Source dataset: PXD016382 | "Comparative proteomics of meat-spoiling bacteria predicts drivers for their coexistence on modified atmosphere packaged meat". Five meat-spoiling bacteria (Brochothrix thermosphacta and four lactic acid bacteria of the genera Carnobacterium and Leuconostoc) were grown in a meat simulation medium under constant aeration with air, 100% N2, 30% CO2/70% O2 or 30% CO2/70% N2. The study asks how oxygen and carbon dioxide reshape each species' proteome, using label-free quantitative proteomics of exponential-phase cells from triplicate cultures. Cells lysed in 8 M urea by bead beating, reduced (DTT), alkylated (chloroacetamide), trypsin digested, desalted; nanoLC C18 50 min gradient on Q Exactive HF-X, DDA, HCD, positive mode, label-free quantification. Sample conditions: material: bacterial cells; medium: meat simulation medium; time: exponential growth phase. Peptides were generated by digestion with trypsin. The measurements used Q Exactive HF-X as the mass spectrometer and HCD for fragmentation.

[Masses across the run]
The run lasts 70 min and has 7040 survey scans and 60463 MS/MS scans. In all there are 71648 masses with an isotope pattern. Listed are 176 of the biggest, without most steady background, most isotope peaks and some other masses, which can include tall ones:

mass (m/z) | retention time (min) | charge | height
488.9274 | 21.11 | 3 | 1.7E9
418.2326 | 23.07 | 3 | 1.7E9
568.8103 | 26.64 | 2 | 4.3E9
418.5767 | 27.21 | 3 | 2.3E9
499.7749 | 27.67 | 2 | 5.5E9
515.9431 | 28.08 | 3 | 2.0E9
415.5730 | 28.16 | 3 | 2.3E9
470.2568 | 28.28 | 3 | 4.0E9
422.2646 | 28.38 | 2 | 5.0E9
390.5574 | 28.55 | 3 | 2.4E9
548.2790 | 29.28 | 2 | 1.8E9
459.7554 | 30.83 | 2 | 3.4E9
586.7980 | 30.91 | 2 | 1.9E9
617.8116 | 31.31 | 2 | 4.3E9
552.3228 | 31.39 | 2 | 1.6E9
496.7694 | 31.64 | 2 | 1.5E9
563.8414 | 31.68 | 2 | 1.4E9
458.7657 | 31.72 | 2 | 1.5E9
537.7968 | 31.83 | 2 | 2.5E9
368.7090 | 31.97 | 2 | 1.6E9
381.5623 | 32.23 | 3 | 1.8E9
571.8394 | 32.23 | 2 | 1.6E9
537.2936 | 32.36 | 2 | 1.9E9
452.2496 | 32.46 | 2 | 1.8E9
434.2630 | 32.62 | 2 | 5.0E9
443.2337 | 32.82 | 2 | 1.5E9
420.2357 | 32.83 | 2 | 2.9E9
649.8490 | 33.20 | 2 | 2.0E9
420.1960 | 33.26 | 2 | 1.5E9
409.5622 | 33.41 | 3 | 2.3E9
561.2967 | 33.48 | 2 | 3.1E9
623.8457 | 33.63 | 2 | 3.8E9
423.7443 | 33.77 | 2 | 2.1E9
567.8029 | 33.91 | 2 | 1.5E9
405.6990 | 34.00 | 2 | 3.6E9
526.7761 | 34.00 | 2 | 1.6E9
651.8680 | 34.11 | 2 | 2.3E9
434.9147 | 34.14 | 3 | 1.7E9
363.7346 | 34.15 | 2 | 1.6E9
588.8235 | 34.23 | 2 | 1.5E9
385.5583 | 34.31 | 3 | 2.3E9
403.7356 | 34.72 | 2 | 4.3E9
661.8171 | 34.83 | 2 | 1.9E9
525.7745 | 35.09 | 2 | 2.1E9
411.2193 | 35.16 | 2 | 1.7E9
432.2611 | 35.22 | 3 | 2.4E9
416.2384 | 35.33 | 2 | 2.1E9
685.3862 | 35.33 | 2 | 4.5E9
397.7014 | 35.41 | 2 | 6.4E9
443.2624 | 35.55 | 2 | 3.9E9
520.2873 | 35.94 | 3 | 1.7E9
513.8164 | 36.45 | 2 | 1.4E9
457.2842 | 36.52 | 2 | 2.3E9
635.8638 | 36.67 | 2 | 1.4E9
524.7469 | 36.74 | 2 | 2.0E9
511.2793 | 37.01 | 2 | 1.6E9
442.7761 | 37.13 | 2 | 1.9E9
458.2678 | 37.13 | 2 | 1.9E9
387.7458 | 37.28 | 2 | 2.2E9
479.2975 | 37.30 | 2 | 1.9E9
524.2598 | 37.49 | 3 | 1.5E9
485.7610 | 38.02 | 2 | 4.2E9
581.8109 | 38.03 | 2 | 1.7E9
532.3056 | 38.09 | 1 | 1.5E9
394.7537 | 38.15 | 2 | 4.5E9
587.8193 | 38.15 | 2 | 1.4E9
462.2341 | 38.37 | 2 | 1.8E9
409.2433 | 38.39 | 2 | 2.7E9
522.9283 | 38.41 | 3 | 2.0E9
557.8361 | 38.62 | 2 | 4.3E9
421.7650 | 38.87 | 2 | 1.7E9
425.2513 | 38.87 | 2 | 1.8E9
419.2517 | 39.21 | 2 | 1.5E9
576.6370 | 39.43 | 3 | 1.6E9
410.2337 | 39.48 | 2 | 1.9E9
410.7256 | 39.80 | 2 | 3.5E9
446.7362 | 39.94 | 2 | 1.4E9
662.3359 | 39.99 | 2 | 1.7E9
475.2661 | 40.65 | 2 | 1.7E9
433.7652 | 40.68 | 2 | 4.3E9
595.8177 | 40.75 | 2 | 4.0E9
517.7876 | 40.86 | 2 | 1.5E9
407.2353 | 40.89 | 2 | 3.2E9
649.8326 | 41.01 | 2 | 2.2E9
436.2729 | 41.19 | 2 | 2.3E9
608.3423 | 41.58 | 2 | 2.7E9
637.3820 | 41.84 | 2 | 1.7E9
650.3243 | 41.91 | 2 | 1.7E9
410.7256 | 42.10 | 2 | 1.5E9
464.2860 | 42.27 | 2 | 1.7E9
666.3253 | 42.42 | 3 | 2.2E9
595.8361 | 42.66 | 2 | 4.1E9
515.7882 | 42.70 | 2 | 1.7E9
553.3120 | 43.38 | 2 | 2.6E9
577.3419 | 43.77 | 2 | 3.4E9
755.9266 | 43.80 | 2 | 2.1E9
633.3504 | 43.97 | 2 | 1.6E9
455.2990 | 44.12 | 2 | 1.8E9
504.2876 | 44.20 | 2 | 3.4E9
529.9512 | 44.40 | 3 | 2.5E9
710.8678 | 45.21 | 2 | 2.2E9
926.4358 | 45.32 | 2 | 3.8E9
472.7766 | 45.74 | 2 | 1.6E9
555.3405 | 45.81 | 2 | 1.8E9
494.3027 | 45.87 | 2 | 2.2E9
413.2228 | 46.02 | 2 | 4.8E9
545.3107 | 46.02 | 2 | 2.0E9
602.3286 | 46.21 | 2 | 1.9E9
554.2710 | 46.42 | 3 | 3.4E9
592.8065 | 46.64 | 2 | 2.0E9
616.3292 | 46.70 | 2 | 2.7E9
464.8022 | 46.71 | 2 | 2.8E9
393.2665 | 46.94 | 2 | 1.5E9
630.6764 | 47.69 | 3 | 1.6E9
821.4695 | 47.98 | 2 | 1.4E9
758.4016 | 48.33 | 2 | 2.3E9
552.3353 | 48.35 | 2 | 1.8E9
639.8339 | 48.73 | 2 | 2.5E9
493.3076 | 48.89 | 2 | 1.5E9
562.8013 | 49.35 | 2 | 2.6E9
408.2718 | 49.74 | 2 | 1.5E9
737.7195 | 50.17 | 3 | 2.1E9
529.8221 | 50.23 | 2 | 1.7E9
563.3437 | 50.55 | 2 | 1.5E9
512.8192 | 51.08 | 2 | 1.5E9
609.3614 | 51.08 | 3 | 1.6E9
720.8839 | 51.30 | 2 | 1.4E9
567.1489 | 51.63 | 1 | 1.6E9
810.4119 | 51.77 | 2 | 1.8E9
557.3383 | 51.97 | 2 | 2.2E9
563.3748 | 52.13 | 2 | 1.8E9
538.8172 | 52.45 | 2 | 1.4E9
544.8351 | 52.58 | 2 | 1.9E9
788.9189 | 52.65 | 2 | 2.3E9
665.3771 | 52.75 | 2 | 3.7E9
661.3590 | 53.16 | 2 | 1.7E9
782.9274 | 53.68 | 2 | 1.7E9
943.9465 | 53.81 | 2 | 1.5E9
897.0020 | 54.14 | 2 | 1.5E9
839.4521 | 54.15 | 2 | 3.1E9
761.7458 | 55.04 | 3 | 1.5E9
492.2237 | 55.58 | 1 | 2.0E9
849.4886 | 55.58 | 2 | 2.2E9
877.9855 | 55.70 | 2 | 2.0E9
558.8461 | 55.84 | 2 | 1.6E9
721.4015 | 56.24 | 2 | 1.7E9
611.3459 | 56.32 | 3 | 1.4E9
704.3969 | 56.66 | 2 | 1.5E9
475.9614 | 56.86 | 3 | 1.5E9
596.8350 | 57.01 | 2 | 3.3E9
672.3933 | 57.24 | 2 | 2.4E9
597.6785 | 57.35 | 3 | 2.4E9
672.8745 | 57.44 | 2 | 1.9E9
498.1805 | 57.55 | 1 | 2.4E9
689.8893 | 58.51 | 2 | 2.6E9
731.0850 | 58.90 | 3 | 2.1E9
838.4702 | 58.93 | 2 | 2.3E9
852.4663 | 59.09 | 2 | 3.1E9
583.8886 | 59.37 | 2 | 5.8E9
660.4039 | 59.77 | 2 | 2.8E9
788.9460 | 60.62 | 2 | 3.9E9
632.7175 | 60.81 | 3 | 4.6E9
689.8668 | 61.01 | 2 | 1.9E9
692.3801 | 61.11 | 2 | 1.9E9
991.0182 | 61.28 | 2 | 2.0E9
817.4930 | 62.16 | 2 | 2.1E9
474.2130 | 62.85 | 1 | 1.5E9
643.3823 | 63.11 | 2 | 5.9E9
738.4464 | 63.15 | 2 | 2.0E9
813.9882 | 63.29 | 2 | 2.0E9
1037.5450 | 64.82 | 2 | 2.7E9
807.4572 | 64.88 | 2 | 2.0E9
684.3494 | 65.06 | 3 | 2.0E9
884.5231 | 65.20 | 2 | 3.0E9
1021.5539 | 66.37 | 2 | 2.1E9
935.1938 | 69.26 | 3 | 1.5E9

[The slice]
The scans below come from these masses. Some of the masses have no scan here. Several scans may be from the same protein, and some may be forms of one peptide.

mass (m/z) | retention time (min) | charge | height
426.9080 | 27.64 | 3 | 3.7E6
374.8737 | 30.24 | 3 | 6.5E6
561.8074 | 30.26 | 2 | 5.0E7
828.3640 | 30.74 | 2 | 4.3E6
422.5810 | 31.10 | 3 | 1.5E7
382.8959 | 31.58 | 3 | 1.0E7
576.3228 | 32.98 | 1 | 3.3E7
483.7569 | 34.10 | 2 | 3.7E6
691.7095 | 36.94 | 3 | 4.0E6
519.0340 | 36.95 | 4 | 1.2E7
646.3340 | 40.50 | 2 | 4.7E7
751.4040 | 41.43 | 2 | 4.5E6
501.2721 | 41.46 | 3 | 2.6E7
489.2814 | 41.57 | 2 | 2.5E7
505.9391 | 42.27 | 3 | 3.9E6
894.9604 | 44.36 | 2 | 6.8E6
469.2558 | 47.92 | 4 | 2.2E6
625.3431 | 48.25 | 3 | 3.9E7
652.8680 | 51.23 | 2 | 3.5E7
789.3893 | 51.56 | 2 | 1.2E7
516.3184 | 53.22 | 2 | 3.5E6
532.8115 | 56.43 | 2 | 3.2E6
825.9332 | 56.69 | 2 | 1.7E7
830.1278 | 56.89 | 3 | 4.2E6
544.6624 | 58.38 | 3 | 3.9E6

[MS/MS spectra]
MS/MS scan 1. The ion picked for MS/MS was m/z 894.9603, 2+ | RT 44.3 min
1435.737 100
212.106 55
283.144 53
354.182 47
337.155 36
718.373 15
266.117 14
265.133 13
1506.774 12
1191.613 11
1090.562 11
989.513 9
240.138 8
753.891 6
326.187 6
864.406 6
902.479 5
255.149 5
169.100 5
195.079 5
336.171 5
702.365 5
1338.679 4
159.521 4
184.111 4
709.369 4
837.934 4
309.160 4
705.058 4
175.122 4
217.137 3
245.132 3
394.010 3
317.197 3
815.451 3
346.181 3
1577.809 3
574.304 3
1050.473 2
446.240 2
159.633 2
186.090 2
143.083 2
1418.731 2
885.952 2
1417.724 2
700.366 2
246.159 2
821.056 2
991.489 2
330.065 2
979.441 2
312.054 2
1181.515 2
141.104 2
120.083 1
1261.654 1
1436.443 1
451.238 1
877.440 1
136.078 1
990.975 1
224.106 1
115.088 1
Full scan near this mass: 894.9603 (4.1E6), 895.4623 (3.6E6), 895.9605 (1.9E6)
Peptide candidates: {"NPAAPFTTSSLQQEAAR": 0.99}
Protein: DNA topoisomerase 1 (topA, A0A1D2KVS2)
Ion assignments:
175.122: y1
246.159: y2
317.197: y3
446.240: y4
574.304: y5
702.365: y6
815.451: y7
902.479: y8
989.513: y9
1090.562: y10
1191.613: y11
1338.679: y12
1435.737: y13
718.373: y13++
1506.774: y14
753.891: y14++
1577.809: y15
837.934: y16++
212.106: b2
283.144: b3
354.182: b4
451.238: b5
1417.724: y13-H2O
709.369: y13-H2O++
195.079: b2-NH3
265.133: b3-H2O
266.117: b3-NH3
336.171: b4-H2O
337.155: b4-NH3
184.111: a2
255.149: a3
326.187: a4
885.952: p-H2O++
115.088: int. AA-CO
141.104: int. PA-CO
143.083: int. AA
169.100: int. PA
217.137: int. PF-CO
240.138: int. PAA
245.132: int. PF
346.181: int. PFT
120.083: imm F
1418.731: y13-H2O isotope

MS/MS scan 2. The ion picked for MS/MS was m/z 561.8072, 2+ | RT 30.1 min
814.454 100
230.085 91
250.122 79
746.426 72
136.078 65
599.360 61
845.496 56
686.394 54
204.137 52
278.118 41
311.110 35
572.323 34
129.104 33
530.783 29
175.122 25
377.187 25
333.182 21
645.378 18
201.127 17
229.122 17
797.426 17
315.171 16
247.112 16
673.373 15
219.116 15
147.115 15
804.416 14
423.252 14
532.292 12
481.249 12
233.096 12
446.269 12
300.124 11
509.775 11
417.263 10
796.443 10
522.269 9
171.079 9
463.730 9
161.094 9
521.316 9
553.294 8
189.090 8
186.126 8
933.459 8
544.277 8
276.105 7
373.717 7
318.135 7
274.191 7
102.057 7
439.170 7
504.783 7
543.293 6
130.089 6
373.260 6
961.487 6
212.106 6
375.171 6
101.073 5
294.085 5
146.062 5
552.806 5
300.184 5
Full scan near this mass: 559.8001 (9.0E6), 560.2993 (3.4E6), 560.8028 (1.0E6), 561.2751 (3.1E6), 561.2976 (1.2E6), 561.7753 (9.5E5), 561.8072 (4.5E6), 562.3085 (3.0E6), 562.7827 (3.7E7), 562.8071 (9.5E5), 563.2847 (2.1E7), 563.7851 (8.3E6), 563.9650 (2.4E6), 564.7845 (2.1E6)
Peptide candidates: {"NYVTLDNKR": 0.99}
Protein: DNA topoisomerase 1 (topA, A0A1D2KVS2)
Ion assignments:
175.122: y1
417.263: y3
532.292: y4
645.378: y5
746.426: y6
373.717: y6++
845.496: y7
423.252: y7++
504.783: y8++
278.118: b2
377.187: b3
250.122: a2
552.806: p-H2O++
553.294: p-NH3++
136.078: imm Y
Likely co-fragmented peptide: YM[+15.9949]QSPEVVR/2 at m/z 562.78, with y2 274.191, b2 311.110, y3 373.260, b3 439.170, y5 599.360, y6 686.394, y7 814.454, y8 961.487

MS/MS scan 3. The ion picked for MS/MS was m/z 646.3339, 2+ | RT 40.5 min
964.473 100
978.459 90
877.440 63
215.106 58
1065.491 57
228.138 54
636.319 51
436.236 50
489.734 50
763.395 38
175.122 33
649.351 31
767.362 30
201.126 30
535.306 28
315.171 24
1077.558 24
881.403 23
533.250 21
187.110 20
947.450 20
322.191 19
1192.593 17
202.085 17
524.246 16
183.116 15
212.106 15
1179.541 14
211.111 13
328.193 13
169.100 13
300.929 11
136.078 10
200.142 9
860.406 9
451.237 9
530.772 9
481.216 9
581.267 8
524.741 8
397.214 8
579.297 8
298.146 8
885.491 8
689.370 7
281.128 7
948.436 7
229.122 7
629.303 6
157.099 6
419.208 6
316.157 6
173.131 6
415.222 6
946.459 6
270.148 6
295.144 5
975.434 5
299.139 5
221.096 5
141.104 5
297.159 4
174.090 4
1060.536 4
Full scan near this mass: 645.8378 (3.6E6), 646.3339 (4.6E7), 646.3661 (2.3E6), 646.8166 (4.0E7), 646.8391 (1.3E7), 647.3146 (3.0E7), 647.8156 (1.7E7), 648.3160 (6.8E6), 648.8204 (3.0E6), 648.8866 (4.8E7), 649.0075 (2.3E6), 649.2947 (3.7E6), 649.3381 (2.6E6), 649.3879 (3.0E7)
Peptide candidates: {"VDLSNNNVNFR": 0.99}
Protein: DNA topoisomerase 1 (topA, A0A1D2KVS2)
Ion assignments:
175.122: y1
322.191: y2
436.236: y3
535.306: y4
649.351: y5
763.395: y6
877.440: y7
964.473: y8
1077.558: y9
1192.593: y10
215.106: b2
328.193: b3
415.222: b4
419.208: y3-NH3
860.406: y7-NH3
946.459: y8-H2O
947.450: y8-NH3
1060.536: y9-NH3
530.772: y9-NH3++
397.214: b4-H2O
187.110: a2
173.131: int. LS-CO
174.090: int. SN-CO
183.116: int. LS-H2O
201.126: int. LS
202.085: int. SN
229.122: int. DL
298.146: int. DLS-H2O
316.157: int. DLS
Likely co-fragmented peptide: INSPNMGQFER/2 at m/z 646.81, with b2 228.138, b3 315.171, y3 451.237, y4 579.297, y5 636.319, y6 767.362, y7 881.403, y8 978.459, y9 1065.491, y10 1179.541

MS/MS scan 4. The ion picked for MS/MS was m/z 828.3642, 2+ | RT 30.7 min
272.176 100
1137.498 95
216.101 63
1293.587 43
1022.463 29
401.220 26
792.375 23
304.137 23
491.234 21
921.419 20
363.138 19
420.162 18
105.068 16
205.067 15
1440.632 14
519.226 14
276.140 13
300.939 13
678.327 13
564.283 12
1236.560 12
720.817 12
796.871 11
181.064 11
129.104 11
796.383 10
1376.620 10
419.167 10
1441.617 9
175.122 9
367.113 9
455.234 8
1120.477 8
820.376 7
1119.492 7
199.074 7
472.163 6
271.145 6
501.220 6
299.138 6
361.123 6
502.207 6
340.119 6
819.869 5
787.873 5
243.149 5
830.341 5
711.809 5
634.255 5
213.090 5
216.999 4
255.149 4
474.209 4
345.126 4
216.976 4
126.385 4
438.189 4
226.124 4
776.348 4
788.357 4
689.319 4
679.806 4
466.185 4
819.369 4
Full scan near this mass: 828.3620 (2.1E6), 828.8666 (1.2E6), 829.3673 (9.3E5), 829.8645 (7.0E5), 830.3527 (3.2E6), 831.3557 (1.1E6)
Peptide candidates: {"SQM[+15.9949]GVDTENNYEPR": 0.99}
Protein: DNA topoisomerase 1 (topA, A0A1D2KVS2)
Ion assignments:
175.122: y1
272.176: y2
401.220: y3
564.283: y4
678.327: y5
792.375: y6
921.419: y7
1022.463: y8
1137.498: y9
1236.560: y10
1293.587: y11
1440.632: y12
720.817: y12++
216.101: b2
363.138: b3
420.162: b4
519.226: b5
634.255: b6
255.149: y2-NH3
1119.492: y9-H2O
1120.477: y9-NH3
1376.620: y12-CH4SO
711.809: y12-H2O++
199.074: b2-NH3
299.138: b3-CH4SO
345.126: b3-H2O
455.234: b5-CH4SO
501.220: b5-H2O
502.207: b5-NH3
491.234: a5
205.067: int. M[+15.9949]G
304.137: int. M[+15.9949]GV
419.167: int. M[+15.9949]GVD

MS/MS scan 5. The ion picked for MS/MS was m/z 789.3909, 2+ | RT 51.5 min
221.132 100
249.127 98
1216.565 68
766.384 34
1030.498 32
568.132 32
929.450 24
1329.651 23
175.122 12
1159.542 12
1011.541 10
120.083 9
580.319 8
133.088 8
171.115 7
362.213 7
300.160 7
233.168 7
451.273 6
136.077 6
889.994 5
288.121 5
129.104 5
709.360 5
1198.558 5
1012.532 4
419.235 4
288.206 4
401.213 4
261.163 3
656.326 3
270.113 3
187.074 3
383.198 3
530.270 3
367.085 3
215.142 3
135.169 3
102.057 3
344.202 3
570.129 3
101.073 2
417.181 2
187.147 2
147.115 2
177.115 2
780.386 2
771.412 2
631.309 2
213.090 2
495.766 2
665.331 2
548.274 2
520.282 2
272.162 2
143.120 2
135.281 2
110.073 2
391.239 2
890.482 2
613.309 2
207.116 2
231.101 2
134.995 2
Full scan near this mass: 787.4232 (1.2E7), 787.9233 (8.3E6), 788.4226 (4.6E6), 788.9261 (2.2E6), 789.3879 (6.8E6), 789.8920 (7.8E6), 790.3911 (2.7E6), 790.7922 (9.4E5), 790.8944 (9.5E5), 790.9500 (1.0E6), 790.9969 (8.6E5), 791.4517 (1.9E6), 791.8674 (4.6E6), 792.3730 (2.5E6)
Peptide candidates: {"TFIGETYGEEYLR": 0.99}
Protein: DNA topoisomerase 1 (topA, A0A1D2KVS2)
Ion assignments:
175.122: y1
288.206: y2
451.273: y3
580.319: y4
709.360: y5
766.384: y6
929.450: y7
1030.498: y8
1159.542: y9
1216.565: y10
1329.651: y11
665.331: y11++
249.127: b2
362.213: b3
419.235: b4
548.274: b5
1198.558: y10-H2O
656.326: y11-H2O++
344.202: b3-H2O
530.270: b5-H2O
221.132: a2
391.239: a4
520.282: a5
780.386: p-H2O++
143.120: int. IG-CO
171.115: int. IG
187.074: int. GE
213.090: int. ET-H2O
231.101: int. ET
233.168: int. FI-CO
261.163: int. FI
270.113: int. GET-H2O
288.121: int. GET
300.160: int. IGE
102.057: imm E
120.083: imm F
136.077: imm Y

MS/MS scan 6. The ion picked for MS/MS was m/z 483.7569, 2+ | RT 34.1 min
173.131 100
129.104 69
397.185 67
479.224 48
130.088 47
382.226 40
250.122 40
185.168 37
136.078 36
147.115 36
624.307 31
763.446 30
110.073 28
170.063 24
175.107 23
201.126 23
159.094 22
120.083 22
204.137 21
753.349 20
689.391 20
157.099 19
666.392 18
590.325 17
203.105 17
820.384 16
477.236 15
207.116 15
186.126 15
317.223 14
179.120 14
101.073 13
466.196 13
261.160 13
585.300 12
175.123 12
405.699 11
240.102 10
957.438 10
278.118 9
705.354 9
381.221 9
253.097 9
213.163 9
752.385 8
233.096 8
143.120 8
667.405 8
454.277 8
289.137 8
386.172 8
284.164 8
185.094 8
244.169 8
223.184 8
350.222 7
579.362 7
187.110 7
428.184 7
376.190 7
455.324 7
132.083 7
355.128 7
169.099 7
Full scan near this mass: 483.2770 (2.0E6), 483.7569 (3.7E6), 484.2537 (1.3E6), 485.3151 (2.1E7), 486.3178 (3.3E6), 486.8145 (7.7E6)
Against scan 2, this peptide measures about 156.10 Da lighter. The peaks in common include that scan's b2. Shifted by that mass: that scan's y3 to 261.160 (y2 here), y4 to 376.190 (y3 here), y6 to 590.325 (y5 here), y7 to 689.391 (y6 here).
Peptide candidates: {"NYVTLDNK": 0.99}
Protein: DNA topoisomerase 1 (topA, A0A1D2KVS2)
Ion assignments:
147.115: y1
261.160: y2
376.190: y3
590.325: y5
689.391: y6
278.118: b2
129.104: y1-H2O
130.088: y1-NH3
250.122: a2
136.078: imm Y

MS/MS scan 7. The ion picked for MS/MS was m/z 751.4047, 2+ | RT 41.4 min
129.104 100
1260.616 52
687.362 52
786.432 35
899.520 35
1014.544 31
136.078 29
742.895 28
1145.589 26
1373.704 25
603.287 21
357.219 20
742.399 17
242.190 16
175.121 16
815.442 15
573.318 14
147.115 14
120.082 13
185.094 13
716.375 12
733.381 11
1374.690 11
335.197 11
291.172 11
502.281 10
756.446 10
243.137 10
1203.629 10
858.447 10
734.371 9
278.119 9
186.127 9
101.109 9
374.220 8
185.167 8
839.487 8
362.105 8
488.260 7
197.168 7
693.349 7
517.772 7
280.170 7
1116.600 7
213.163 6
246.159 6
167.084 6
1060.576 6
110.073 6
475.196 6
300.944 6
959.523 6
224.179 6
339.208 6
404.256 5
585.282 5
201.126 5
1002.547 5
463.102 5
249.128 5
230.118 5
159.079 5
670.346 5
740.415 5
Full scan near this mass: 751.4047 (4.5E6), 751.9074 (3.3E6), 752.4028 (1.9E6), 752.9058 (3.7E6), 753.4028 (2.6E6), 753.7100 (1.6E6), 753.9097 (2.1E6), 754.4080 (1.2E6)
Peptide candidates: {"KLDMDLVNAQQAR": 0.99}
Protein: DNA topoisomerase 1 (topA, A0A1D2KVS2)
Ion assignments:
175.121: y1
246.159: y2
374.220: y3
502.281: y4
573.318: y5
687.362: y6
786.432: y7
899.520: y8
1014.544: y9
1145.589: y10
1260.616: y11
1373.704: y12
242.190: b2
357.219: b3
488.260: b4
603.287: b5
716.375: b6
815.442: b7
224.179: b2-H2O
339.208: b3-H2O
585.282: b5-H2O
101.109: a1
742.399: p-H2O++
742.895: p-NH3++
185.167: int. LV-CO
213.163: int. LV
362.105: int. DMD
475.196: int. LDMD

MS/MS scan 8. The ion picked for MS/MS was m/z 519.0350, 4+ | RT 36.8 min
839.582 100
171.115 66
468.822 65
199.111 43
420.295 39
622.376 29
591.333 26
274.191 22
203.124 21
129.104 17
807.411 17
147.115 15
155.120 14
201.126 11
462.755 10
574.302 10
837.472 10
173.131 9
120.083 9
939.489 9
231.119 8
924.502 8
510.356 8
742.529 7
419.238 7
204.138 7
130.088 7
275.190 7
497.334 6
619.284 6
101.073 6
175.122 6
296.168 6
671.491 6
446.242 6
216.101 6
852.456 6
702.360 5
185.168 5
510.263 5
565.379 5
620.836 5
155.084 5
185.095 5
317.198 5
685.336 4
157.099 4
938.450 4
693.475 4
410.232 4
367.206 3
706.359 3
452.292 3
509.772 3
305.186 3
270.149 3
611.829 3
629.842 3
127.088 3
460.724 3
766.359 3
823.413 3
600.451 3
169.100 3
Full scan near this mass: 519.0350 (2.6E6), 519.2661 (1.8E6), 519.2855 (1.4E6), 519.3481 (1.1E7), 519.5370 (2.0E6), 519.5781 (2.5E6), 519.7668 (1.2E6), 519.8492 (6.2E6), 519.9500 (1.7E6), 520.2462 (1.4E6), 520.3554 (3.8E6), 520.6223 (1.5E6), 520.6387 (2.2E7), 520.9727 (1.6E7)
Compared with scan 1, the neutral mass is about 284.20 Da heavier. Shared peaks include that scan's y1, y3, y4, y5 and y6.
Peptide candidates: {"KRNPAAPFTTSSLQQEAAR": 0.90}
Protein: DNA topoisomerase 1 (topA, A0A1D2KVS2)
Ion assignments:
175.122: y1
317.198: y3
446.242: y4
574.302: y5
702.360: y6
629.842: b12++
685.336: y6-NH3
620.836: b12-H2O++
101.073: imm Q
120.083: imm F
Likely co-fragmented peptide: VMTDPYVGR/2 at m/z 519.27, with b2 231.119, y5 591.333, y6 706.359, y7 807.411, y8 938.450

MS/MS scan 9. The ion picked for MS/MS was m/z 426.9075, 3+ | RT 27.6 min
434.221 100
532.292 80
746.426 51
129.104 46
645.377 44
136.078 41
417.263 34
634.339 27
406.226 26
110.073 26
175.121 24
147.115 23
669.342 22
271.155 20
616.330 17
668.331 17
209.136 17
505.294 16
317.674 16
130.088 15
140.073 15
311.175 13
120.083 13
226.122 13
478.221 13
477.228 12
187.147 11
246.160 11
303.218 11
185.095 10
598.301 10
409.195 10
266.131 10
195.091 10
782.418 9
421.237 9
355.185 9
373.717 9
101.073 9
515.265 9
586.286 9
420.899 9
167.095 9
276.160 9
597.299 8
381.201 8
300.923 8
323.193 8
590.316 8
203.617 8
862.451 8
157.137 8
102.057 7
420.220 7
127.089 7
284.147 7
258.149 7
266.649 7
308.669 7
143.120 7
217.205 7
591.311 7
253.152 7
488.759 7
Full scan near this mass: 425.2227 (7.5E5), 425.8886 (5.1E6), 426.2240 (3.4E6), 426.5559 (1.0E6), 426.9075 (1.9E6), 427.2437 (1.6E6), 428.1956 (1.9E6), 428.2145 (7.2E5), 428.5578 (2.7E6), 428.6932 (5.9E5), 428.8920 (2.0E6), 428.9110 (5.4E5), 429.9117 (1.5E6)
Compared with scan 2, this peptide measures about 156.10 Da heavier. Shared peaks include that scan's y1, y3, y4, y5, y6 and y6++. Moved by the same mass: scan 2's b2 to 434.221 (b3 here).
Peptide candidates: {"RNYVTLDNKR": 0.99}
Protein: DNA topoisomerase 1 (topA, A0A1D2KVS2)
Ion assignments:
175.121: y1
303.218: y2
417.263: y3
209.136: y3++
532.292: y4
266.649: y4++
645.377: y5
323.193: y5++
746.426: y6
373.717: y6++
271.155: b2
434.221: b3
634.339: b5
317.674: b5++
862.451: b7
515.265: y4-NH3
616.330: b5-H2O
308.669: b5-H2O++
406.226: a3
421.237: p-NH3+++
136.078: imm Y

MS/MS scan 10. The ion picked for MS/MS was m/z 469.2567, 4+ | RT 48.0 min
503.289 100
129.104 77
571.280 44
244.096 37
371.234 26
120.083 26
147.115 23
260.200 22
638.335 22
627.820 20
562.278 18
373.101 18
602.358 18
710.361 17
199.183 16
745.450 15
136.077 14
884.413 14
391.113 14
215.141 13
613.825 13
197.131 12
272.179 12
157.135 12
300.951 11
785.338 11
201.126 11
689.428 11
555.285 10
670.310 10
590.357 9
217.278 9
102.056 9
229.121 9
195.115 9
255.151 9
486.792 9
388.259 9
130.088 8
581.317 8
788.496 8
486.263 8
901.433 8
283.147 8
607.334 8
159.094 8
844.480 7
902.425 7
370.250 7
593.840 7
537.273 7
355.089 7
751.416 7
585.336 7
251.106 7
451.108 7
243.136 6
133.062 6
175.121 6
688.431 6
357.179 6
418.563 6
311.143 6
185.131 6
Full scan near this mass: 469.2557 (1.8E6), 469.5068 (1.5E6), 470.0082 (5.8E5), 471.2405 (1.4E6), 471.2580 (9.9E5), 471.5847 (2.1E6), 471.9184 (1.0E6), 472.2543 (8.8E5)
Peptide candidates: {"ELKDSDDVKEIVDQIK": 0.99}
Protein: DNA topoisomerase 1 (topA, A0A1D2KVS2)
Ion assignments:
147.115: y1
260.200: y2
388.259: y3
503.289: y4
602.358: y5
844.480: y7
486.792: y8++
593.840: y10++
243.136: b2
371.234: b3
486.263: b4
902.425: b8
129.104: y1-H2O
130.088: y1-NH3
370.250: y3-H2O
585.336: y5-NH3
555.285: b5-H2O
670.310: b6-H2O
785.338: b7-H2O
884.413: b8-H2O
571.280: b10-H2O++
627.820: b11-H2O++
102.056: a1
215.141: a2
244.096: int. DQ
357.179: int. DQI

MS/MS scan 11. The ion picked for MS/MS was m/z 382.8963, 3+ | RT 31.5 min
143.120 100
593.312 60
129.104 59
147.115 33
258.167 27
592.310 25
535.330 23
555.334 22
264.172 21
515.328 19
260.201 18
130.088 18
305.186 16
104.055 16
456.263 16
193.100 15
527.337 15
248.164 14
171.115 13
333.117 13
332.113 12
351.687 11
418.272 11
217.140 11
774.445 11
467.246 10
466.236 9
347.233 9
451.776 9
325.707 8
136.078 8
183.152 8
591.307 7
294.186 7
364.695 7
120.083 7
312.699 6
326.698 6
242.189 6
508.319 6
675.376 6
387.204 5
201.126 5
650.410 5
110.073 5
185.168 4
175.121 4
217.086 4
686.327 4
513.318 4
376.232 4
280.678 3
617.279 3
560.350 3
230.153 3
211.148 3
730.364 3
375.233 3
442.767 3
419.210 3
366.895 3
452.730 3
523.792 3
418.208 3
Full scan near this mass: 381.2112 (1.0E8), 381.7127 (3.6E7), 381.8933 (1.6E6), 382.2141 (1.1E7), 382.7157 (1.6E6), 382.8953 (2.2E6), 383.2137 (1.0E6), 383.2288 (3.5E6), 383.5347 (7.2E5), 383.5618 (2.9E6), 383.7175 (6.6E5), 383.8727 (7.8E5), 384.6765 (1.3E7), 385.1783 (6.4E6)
Peptide candidates: {"MLKVDGDKLK": 0.99}
Protein: Putative ribose-phosphate pyrophosphokinase (prs, A0A2X0S8N4)
Ion assignments:
147.115: y1
260.201: y2
560.350: y5
280.678: y5++
675.376: y6
774.445: y7
451.776: y8++
508.319: y9++
129.104: y1-H2O
130.088: y1-NH3
242.189: y2-H2O
442.767: y8-H2O++
217.140: a2
104.055: imm M

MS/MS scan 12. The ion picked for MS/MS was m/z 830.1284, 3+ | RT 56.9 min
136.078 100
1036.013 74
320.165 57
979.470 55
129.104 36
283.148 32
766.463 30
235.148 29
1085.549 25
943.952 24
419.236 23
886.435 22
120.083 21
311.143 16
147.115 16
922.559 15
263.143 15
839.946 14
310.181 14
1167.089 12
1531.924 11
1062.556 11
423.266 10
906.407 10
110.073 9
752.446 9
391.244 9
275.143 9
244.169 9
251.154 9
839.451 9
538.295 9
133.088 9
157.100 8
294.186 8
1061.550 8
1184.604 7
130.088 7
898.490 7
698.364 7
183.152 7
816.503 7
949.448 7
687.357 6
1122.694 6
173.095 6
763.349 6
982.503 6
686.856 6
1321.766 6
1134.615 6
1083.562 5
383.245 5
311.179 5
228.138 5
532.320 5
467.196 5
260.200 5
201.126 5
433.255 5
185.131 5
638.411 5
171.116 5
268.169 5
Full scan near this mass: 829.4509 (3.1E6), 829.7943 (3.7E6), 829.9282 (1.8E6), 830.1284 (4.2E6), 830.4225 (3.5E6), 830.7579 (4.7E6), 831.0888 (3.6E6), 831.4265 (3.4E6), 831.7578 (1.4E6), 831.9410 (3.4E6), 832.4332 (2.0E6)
Peptide candidates: {"YFSSIEEVPLGAASIGQVHAAVLK as its M+2 isotope": 0.90}
Protein: Protein kinase domain-containing protein (CNY62_05560, A0A291KG47)
Ion assignments:
147.115: y1
260.200: y2
638.411: y6
922.559: y9
1321.766: y14
1531.924: y16
766.463: y16++
311.143: b2
129.104: y1-H2O
130.088: y1-NH3
467.196: b4-H2O
283.148: a2
268.169: int. PLG
110.073: imm H
120.083: imm F
136.078: imm Y

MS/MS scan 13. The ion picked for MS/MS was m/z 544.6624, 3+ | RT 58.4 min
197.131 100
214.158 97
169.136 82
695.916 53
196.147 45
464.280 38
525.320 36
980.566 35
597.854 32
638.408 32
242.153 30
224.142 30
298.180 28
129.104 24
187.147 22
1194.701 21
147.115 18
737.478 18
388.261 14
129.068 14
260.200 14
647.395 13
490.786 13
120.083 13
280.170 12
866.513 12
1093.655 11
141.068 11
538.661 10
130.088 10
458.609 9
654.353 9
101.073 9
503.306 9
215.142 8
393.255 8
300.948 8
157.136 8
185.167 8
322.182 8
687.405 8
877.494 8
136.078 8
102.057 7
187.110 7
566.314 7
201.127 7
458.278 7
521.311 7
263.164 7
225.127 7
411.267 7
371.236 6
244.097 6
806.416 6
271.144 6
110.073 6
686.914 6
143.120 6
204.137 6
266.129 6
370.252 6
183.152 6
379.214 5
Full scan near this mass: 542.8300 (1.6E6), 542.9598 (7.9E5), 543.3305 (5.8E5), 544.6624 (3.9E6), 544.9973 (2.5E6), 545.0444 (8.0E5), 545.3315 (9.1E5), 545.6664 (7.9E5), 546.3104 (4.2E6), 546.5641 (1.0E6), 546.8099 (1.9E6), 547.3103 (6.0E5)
Peptide candidates: {"QLPVTINEVLHQLK": 0.99}
Protein: Protein kinase domain-containing protein (CNY62_05560, A0A291KG47)
Ion assignments:
147.115: y1
260.200: y2
388.261: y3
525.320: y4
263.164: y4++
638.408: y5
737.478: y6
980.566: y8
490.786: y8++
1093.655: y9
1194.701: y10
597.854: y10++
647.395: y11++
695.916: y12++
464.280: y12+++
242.153: b2
129.104: y1-H2O
130.088: y1-NH3
370.252: y3-H2O
371.236: y3-NH3
686.914: y12-H2O++
687.405: y12-NH3++
224.142: b2-H2O
225.127: b2-NH3
322.182: b3-NH3
521.311: b5-H2O
877.494: b8-H2O
101.073: a1
214.158: a2
538.661: p-H2O+++
169.136: int. PV-CO
187.147: int. TI-CO
197.131: int. PV
201.127: int. VT
215.142: int. TI
244.097: int. NE
266.129: int. HQ
280.170: int. PVT-H2O
298.180: int. PVT
379.214: int. LHQ
411.267: int. LPVT
654.353: int. PVTINE
102.057: imm E
110.073: imm H

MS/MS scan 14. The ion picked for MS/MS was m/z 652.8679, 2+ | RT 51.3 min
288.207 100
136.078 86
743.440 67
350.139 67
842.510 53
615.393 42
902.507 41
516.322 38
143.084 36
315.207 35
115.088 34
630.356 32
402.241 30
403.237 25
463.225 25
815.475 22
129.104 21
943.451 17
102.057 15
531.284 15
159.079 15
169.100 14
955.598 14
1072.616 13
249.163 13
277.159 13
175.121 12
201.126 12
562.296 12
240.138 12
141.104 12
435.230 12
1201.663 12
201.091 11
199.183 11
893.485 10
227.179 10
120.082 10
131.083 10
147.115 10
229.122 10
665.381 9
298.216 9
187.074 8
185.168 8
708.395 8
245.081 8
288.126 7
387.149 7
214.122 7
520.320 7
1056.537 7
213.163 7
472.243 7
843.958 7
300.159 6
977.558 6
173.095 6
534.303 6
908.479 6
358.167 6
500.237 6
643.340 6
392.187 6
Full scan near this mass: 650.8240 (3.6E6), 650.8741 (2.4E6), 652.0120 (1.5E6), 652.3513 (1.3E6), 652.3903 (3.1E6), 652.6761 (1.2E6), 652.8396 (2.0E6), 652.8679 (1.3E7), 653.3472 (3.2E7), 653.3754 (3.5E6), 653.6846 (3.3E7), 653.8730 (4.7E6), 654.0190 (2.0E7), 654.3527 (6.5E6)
Peptide candidates: {"ADYLVIVESPAK": 0.99}
Protein: DNA topoisomerase 1 (topA, A0A1D2KVS2)
Ion assignments:
147.115: y1
315.207: y3
402.241: y4
531.284: y5
630.356: y6
743.440: y7
842.510: y8
955.598: y9
187.074: b2
350.139: b3
463.225: b4
562.296: b5
129.104: y1-H2O
201.126: y2-NH3
159.079: a2
435.230: a4
534.303: a5
392.187: int. DYL
102.057: imm E
136.078: imm Y
Likely co-fragmented peptide: AAEDLEKEGISAEVIDLR/3 at m/z 653.35, with b2 143.084, y1 175.121, y2 288.207, y3 403.237, y4 516.322, y5 615.393, y7 815.475, y8 902.507, b9 943.451, b10 1056.537, y10 1072.616, y11 1201.663

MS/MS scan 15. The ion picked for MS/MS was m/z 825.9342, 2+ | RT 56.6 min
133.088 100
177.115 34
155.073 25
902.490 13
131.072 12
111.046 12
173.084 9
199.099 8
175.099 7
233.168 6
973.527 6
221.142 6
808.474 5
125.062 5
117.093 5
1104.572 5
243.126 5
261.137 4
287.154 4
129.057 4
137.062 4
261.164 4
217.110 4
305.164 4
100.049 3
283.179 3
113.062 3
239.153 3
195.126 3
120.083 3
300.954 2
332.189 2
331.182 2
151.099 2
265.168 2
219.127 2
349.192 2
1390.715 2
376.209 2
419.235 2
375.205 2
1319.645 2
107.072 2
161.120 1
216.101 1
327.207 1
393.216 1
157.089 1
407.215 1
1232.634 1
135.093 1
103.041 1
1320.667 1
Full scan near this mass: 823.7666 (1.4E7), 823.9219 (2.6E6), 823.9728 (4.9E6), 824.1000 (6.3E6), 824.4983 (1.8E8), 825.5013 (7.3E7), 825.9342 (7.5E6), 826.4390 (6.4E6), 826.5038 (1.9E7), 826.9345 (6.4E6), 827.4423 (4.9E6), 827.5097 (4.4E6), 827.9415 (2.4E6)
Peptide candidates: {"FIASQMAPAVLDTMR": 0.90}
Protein: DNA topoisomerase 1 (topA, A0A1D2KVS2)
Ion assignments:
407.215: y3
902.490: y8
973.527: y9
1104.572: y10
1232.634: y11
1390.715: y13
261.164: b2
419.235: b4
233.168: a2
120.083: imm F

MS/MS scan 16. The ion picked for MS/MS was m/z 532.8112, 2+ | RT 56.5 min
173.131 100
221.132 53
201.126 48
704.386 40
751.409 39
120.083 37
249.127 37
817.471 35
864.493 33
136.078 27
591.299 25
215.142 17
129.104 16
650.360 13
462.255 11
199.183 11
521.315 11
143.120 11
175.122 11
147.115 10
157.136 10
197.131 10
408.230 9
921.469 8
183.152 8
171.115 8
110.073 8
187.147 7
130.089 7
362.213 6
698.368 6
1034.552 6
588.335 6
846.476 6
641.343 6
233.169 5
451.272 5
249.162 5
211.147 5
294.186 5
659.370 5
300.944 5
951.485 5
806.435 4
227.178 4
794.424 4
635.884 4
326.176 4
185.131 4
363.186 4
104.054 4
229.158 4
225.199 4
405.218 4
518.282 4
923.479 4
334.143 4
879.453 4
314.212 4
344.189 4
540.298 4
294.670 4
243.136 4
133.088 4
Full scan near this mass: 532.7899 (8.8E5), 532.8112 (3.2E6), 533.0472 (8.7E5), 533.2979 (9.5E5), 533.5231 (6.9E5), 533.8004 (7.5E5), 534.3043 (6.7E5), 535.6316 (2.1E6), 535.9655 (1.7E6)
Peptide candidates: {"SLLTELNFK": 0.99}
Protein: Protein kinase domain-containing protein (CNY62_05560, A0A291KG47)
Ion assignments:
147.115: y1
294.186: y2
408.230: y3
521.315: y4
650.360: y5
751.409: y6
864.493: y7
201.126: b2
314.212: b3
129.104: y1-H2O
130.089: y1-NH3
173.131: a2
120.083: imm F
Likely co-fragmented peptide: ELTTRPNAPILDFAHYLR/4 at m/z 532.55, with y1 175.122, b2 243.136, b3 344.189, y3 451.272, y4 588.335, y5 659.370, y7 921.469, y8 1034.552

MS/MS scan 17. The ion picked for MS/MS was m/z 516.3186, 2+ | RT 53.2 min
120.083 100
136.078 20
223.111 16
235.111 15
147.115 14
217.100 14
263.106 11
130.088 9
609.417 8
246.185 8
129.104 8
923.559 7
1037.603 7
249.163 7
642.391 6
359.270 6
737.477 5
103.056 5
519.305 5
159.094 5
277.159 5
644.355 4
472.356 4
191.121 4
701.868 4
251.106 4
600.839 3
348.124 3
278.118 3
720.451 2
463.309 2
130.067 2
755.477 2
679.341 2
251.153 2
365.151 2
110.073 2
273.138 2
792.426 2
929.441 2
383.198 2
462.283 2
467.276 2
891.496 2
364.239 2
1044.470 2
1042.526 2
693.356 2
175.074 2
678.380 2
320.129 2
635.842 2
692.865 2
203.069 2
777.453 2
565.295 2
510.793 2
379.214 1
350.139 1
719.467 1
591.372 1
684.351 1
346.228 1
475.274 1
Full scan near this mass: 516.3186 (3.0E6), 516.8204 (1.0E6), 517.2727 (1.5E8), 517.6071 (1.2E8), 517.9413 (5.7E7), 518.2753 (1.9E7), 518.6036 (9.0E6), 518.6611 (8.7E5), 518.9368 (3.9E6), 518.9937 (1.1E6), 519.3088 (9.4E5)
Peptide candidates: {"LYIPDVAIK": 0.90}
Protein: Protein kinase domain-containing protein (CNY62_05560, A0A291KG47)
Ion assignments:
147.115: y1
642.391: y6
755.477: y7
277.159: b2
130.088: y1-NH3
249.163: a2
136.078: imm Y

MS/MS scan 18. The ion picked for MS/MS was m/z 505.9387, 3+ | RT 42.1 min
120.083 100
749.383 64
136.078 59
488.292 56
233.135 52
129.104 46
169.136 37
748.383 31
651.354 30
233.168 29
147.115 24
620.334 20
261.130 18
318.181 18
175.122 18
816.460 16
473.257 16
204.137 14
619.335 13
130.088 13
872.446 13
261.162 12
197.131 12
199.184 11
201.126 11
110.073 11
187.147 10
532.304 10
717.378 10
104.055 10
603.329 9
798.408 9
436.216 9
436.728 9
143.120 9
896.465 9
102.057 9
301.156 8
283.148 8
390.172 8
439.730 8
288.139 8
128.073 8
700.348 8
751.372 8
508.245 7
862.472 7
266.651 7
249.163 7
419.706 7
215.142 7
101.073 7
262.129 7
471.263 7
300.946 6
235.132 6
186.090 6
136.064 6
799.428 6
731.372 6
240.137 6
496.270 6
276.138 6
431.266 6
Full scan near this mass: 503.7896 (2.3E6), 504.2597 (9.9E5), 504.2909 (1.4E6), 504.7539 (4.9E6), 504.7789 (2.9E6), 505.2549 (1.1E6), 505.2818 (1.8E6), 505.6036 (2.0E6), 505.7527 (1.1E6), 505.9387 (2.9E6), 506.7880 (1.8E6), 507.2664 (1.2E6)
Peptide candidates: {"KQFQANFYGLNGK as its M+1 isotope": 0.99}
Protein: DNA topoisomerase 1 (topA, A0A1D2KVS2)
Ion assignments:
147.115: y1
204.137: y2
318.181: y3
431.266: y4
488.292: y5
651.354: y6
266.651: b4++
603.329: b5
717.378: b6
129.104: y1-H2O
130.088: y1-NH3
301.156: y3-NH3
471.263: y5-NH3
240.137: b2-NH3
700.348: b6-NH3
101.073: imm Q
120.083: imm F
136.078: imm Y

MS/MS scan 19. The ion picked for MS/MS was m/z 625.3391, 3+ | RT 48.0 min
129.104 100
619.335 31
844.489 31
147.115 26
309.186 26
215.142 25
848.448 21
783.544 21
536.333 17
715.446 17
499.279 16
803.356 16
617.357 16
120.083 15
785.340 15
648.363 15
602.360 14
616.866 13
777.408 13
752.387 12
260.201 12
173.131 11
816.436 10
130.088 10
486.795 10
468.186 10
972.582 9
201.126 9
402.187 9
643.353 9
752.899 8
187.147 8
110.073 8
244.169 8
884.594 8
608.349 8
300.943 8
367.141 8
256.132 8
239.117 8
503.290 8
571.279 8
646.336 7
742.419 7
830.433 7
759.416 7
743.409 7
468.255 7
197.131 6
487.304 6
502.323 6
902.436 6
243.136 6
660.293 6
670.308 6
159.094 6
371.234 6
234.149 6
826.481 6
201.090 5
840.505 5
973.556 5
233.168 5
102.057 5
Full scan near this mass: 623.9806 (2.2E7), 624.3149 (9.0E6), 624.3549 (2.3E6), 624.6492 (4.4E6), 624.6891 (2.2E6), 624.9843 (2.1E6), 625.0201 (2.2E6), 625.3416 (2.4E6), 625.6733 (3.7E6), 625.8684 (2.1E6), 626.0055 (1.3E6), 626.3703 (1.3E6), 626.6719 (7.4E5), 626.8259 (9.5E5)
The same neutral mass as scan 10, at another charge and at about the same time. The peaks in common include scan 10's b2, b3, y1, y2, y4, y5, y7 and y8++.
Peptide candidates: {"ELKDSDDVKEIVDQIK": 0.99}
Protein: DNA topoisomerase 1 (topA, A0A1D2KVS2)
Ion assignments:
147.115: y1
260.201: y2
503.290: y4
602.360: y5
715.446: y6
844.489: y7
972.582: y8
486.795: y8++
536.333: y9++
752.387: y13++
816.436: y14++
243.136: b2
371.234: b3
803.356: b7
129.104: y1-H2O
130.088: y1-NH3
826.481: y7-H2O
468.255: b4-H2O
670.308: b6-H2O
785.340: b7-H2O
571.279: b10-H2O++
102.057: a1
215.142: a2
619.335: p-H2O+++

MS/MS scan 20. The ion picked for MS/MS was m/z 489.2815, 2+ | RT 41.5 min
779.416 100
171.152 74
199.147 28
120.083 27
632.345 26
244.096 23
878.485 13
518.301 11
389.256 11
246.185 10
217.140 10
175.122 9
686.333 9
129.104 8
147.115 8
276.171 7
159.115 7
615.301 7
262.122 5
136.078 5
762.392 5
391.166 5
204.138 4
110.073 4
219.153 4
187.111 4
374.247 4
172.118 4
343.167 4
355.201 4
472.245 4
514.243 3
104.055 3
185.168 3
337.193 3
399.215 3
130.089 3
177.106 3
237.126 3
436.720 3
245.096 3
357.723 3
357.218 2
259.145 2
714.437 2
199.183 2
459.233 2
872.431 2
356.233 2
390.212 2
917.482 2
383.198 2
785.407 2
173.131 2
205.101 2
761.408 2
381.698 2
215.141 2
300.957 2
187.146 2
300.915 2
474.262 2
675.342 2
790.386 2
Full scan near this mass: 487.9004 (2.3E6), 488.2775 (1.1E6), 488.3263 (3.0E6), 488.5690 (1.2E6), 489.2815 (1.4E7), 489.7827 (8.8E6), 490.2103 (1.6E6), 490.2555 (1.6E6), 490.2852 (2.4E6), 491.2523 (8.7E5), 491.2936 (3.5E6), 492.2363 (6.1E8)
Peptide candidates: {"VVFNEITR": 0.99}
Protein: DNA topoisomerase 1 (topA, A0A1D2KVS2)
Ion assignments:
175.122: y1
276.171: y2
389.256: y3
518.301: y4
632.345: y5
779.416: y6
390.212: y6++
878.485: y7
199.147: b2
259.145: y2-NH3
761.408: y6-H2O
762.392: y6-NH3
381.698: y6-NH3++
171.152: a2
187.146: int. IT-CO
215.141: int. IT
244.096: int. NE
262.122: int. FN
391.166: int. FNE
120.083: imm F

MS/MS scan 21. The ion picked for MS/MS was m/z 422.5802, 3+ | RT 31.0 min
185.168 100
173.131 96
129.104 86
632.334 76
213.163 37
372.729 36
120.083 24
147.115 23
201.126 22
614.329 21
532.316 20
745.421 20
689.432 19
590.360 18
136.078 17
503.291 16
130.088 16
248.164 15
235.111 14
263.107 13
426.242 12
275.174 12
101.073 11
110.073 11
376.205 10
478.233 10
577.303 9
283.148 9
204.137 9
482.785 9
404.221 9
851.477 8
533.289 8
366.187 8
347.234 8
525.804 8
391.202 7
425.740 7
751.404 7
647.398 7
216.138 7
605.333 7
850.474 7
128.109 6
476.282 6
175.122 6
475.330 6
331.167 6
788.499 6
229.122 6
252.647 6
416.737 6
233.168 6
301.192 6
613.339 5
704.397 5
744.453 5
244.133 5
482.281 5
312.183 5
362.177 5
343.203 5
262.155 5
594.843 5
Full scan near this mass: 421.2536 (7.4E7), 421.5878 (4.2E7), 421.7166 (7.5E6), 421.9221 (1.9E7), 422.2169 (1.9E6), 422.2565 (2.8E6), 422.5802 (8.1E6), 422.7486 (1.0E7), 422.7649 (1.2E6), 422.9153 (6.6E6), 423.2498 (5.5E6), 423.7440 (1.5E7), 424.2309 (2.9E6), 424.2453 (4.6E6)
Peptide candidates: {"SKDFVVDKVTK": 0.99}
Protein: DNA topoisomerase 1 (topA, A0A1D2KVS2)
Ion assignments:
147.115: y1
248.164: y2
347.234: y3
475.330: y4
590.360: y5
689.432: y6
788.499: y7
525.804: y9++
216.138: b2
331.167: b3
478.233: b4
577.303: b5
129.104: y1-H2O
130.088: y1-NH3
120.083: imm F

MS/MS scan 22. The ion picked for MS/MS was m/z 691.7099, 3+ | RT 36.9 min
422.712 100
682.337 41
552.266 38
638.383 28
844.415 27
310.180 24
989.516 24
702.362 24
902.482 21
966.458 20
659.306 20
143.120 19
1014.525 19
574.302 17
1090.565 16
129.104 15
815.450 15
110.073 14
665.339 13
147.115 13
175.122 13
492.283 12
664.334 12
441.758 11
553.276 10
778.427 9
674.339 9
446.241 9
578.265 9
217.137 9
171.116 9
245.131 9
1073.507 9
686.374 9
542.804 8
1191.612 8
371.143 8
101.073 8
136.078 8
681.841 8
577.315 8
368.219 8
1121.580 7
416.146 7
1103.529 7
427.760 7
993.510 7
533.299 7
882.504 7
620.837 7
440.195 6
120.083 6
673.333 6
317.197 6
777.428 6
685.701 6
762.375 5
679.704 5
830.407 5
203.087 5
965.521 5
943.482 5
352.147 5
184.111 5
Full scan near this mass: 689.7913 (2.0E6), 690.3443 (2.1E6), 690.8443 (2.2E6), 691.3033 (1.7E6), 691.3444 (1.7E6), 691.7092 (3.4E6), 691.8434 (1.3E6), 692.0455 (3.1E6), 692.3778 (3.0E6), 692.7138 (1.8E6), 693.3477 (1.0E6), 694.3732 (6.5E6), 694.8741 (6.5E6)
The same neutral mass as scan 8, at another charge and at about the same time. Shared peaks include scan 8's y1, y3, y4, y5 and y6.
Peptide candidates: {"KRNPAAPFTTSSLQQEAAR": 0.99}
Protein: DNA topoisomerase 1 (topA, A0A1D2KVS2)
Ion assignments:
175.122: y1
317.197: y3
446.241: y4
574.302: y5
702.362: y6
815.450: y7
902.482: y8
989.516: y9
1090.565: y10
1191.612: y11
638.383: b6
368.219: b7++
882.504: b8
441.758: b8++
492.283: b9++
542.804: b10++
686.374: b13++
577.315: b11-H2O++
620.837: b12-H2O++
685.701: p-H2O+++
101.073: imm Q
120.083: imm F

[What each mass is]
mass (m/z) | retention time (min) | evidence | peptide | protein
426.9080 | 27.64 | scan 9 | RNYVTLDNKR | topA
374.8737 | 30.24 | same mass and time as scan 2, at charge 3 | NYVTLDNKR | topA
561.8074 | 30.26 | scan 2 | NYVTLDNKR | topA
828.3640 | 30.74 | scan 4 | SQM[+15.9949]GVDTENNYEPR | topA
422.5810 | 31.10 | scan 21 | SKDFVVDKVTK | topA
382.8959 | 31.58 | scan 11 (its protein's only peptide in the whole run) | MLKVDGDKLK | prs (rests on one peptide)
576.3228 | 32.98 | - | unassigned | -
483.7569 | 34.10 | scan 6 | NYVTLDNK | topA
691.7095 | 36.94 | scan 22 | KRNPAAPFTTSSLQQEAAR | topA
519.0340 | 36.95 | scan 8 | KRNPAAPFTTSSLQQEAAR | topA
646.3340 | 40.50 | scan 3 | VDLSNNNVNFR | topA
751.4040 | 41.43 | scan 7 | KLDMDLVNAQQAR | topA
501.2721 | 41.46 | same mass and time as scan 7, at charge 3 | KLDMDLVNAQQAR | topA
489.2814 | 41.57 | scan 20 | VVFNEITR | topA
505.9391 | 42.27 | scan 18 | KQFQANFYGLNGK as its M+1 isotope | topA
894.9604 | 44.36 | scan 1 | NPAAPFTTSSLQQEAAR | topA
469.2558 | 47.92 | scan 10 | ELKDSDDVKEIVDQIK | topA
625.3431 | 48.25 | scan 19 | ELKDSDDVKEIVDQIK | topA
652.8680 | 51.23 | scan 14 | ADYLVIVESPAK | topA
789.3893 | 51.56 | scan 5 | TFIGETYGEEYLR | topA
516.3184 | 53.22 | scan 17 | LYIPDVAIK | Protein kinase domain-containing protein (A0A291KG47)
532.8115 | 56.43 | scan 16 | SLLTELNFK | Protein kinase domain-containing protein (A0A291KG47)
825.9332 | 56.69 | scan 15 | FIASQMAPAVLDTMR | topA
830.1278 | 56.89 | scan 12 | YFSSIEEVPLGAASIGQVHAAVLK as its M+2 isotope | Protein kinase domain-containing protein (A0A291KG47)
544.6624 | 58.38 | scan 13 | QLPVTINEVLHQLK | Protein kinase domain-containing protein (A0A291KG47)

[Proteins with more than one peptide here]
- Scans 1, 2, 3, 4, 5, 6, 7, 8, 9, 10, 14, 15, 18, 19, 20, 21 and 22: 15 peptides of DNA topoisomerase 1 (topA, A0A1D2KVS2). These scans cover residues 2-13, 40-53, 108-115, 127-139, 202-214, 217-243, 247-265, 316-328, 378-403 and 490-499 of its 692 residues.
- Scans 12, 13, 16 and 17: 4 peptides of Protein kinase domain-containing protein (CNY62_05560, A0A291KG47). These scans cover residues 126-149, 203-211, 229-237 and 461-474 of its 563 residues.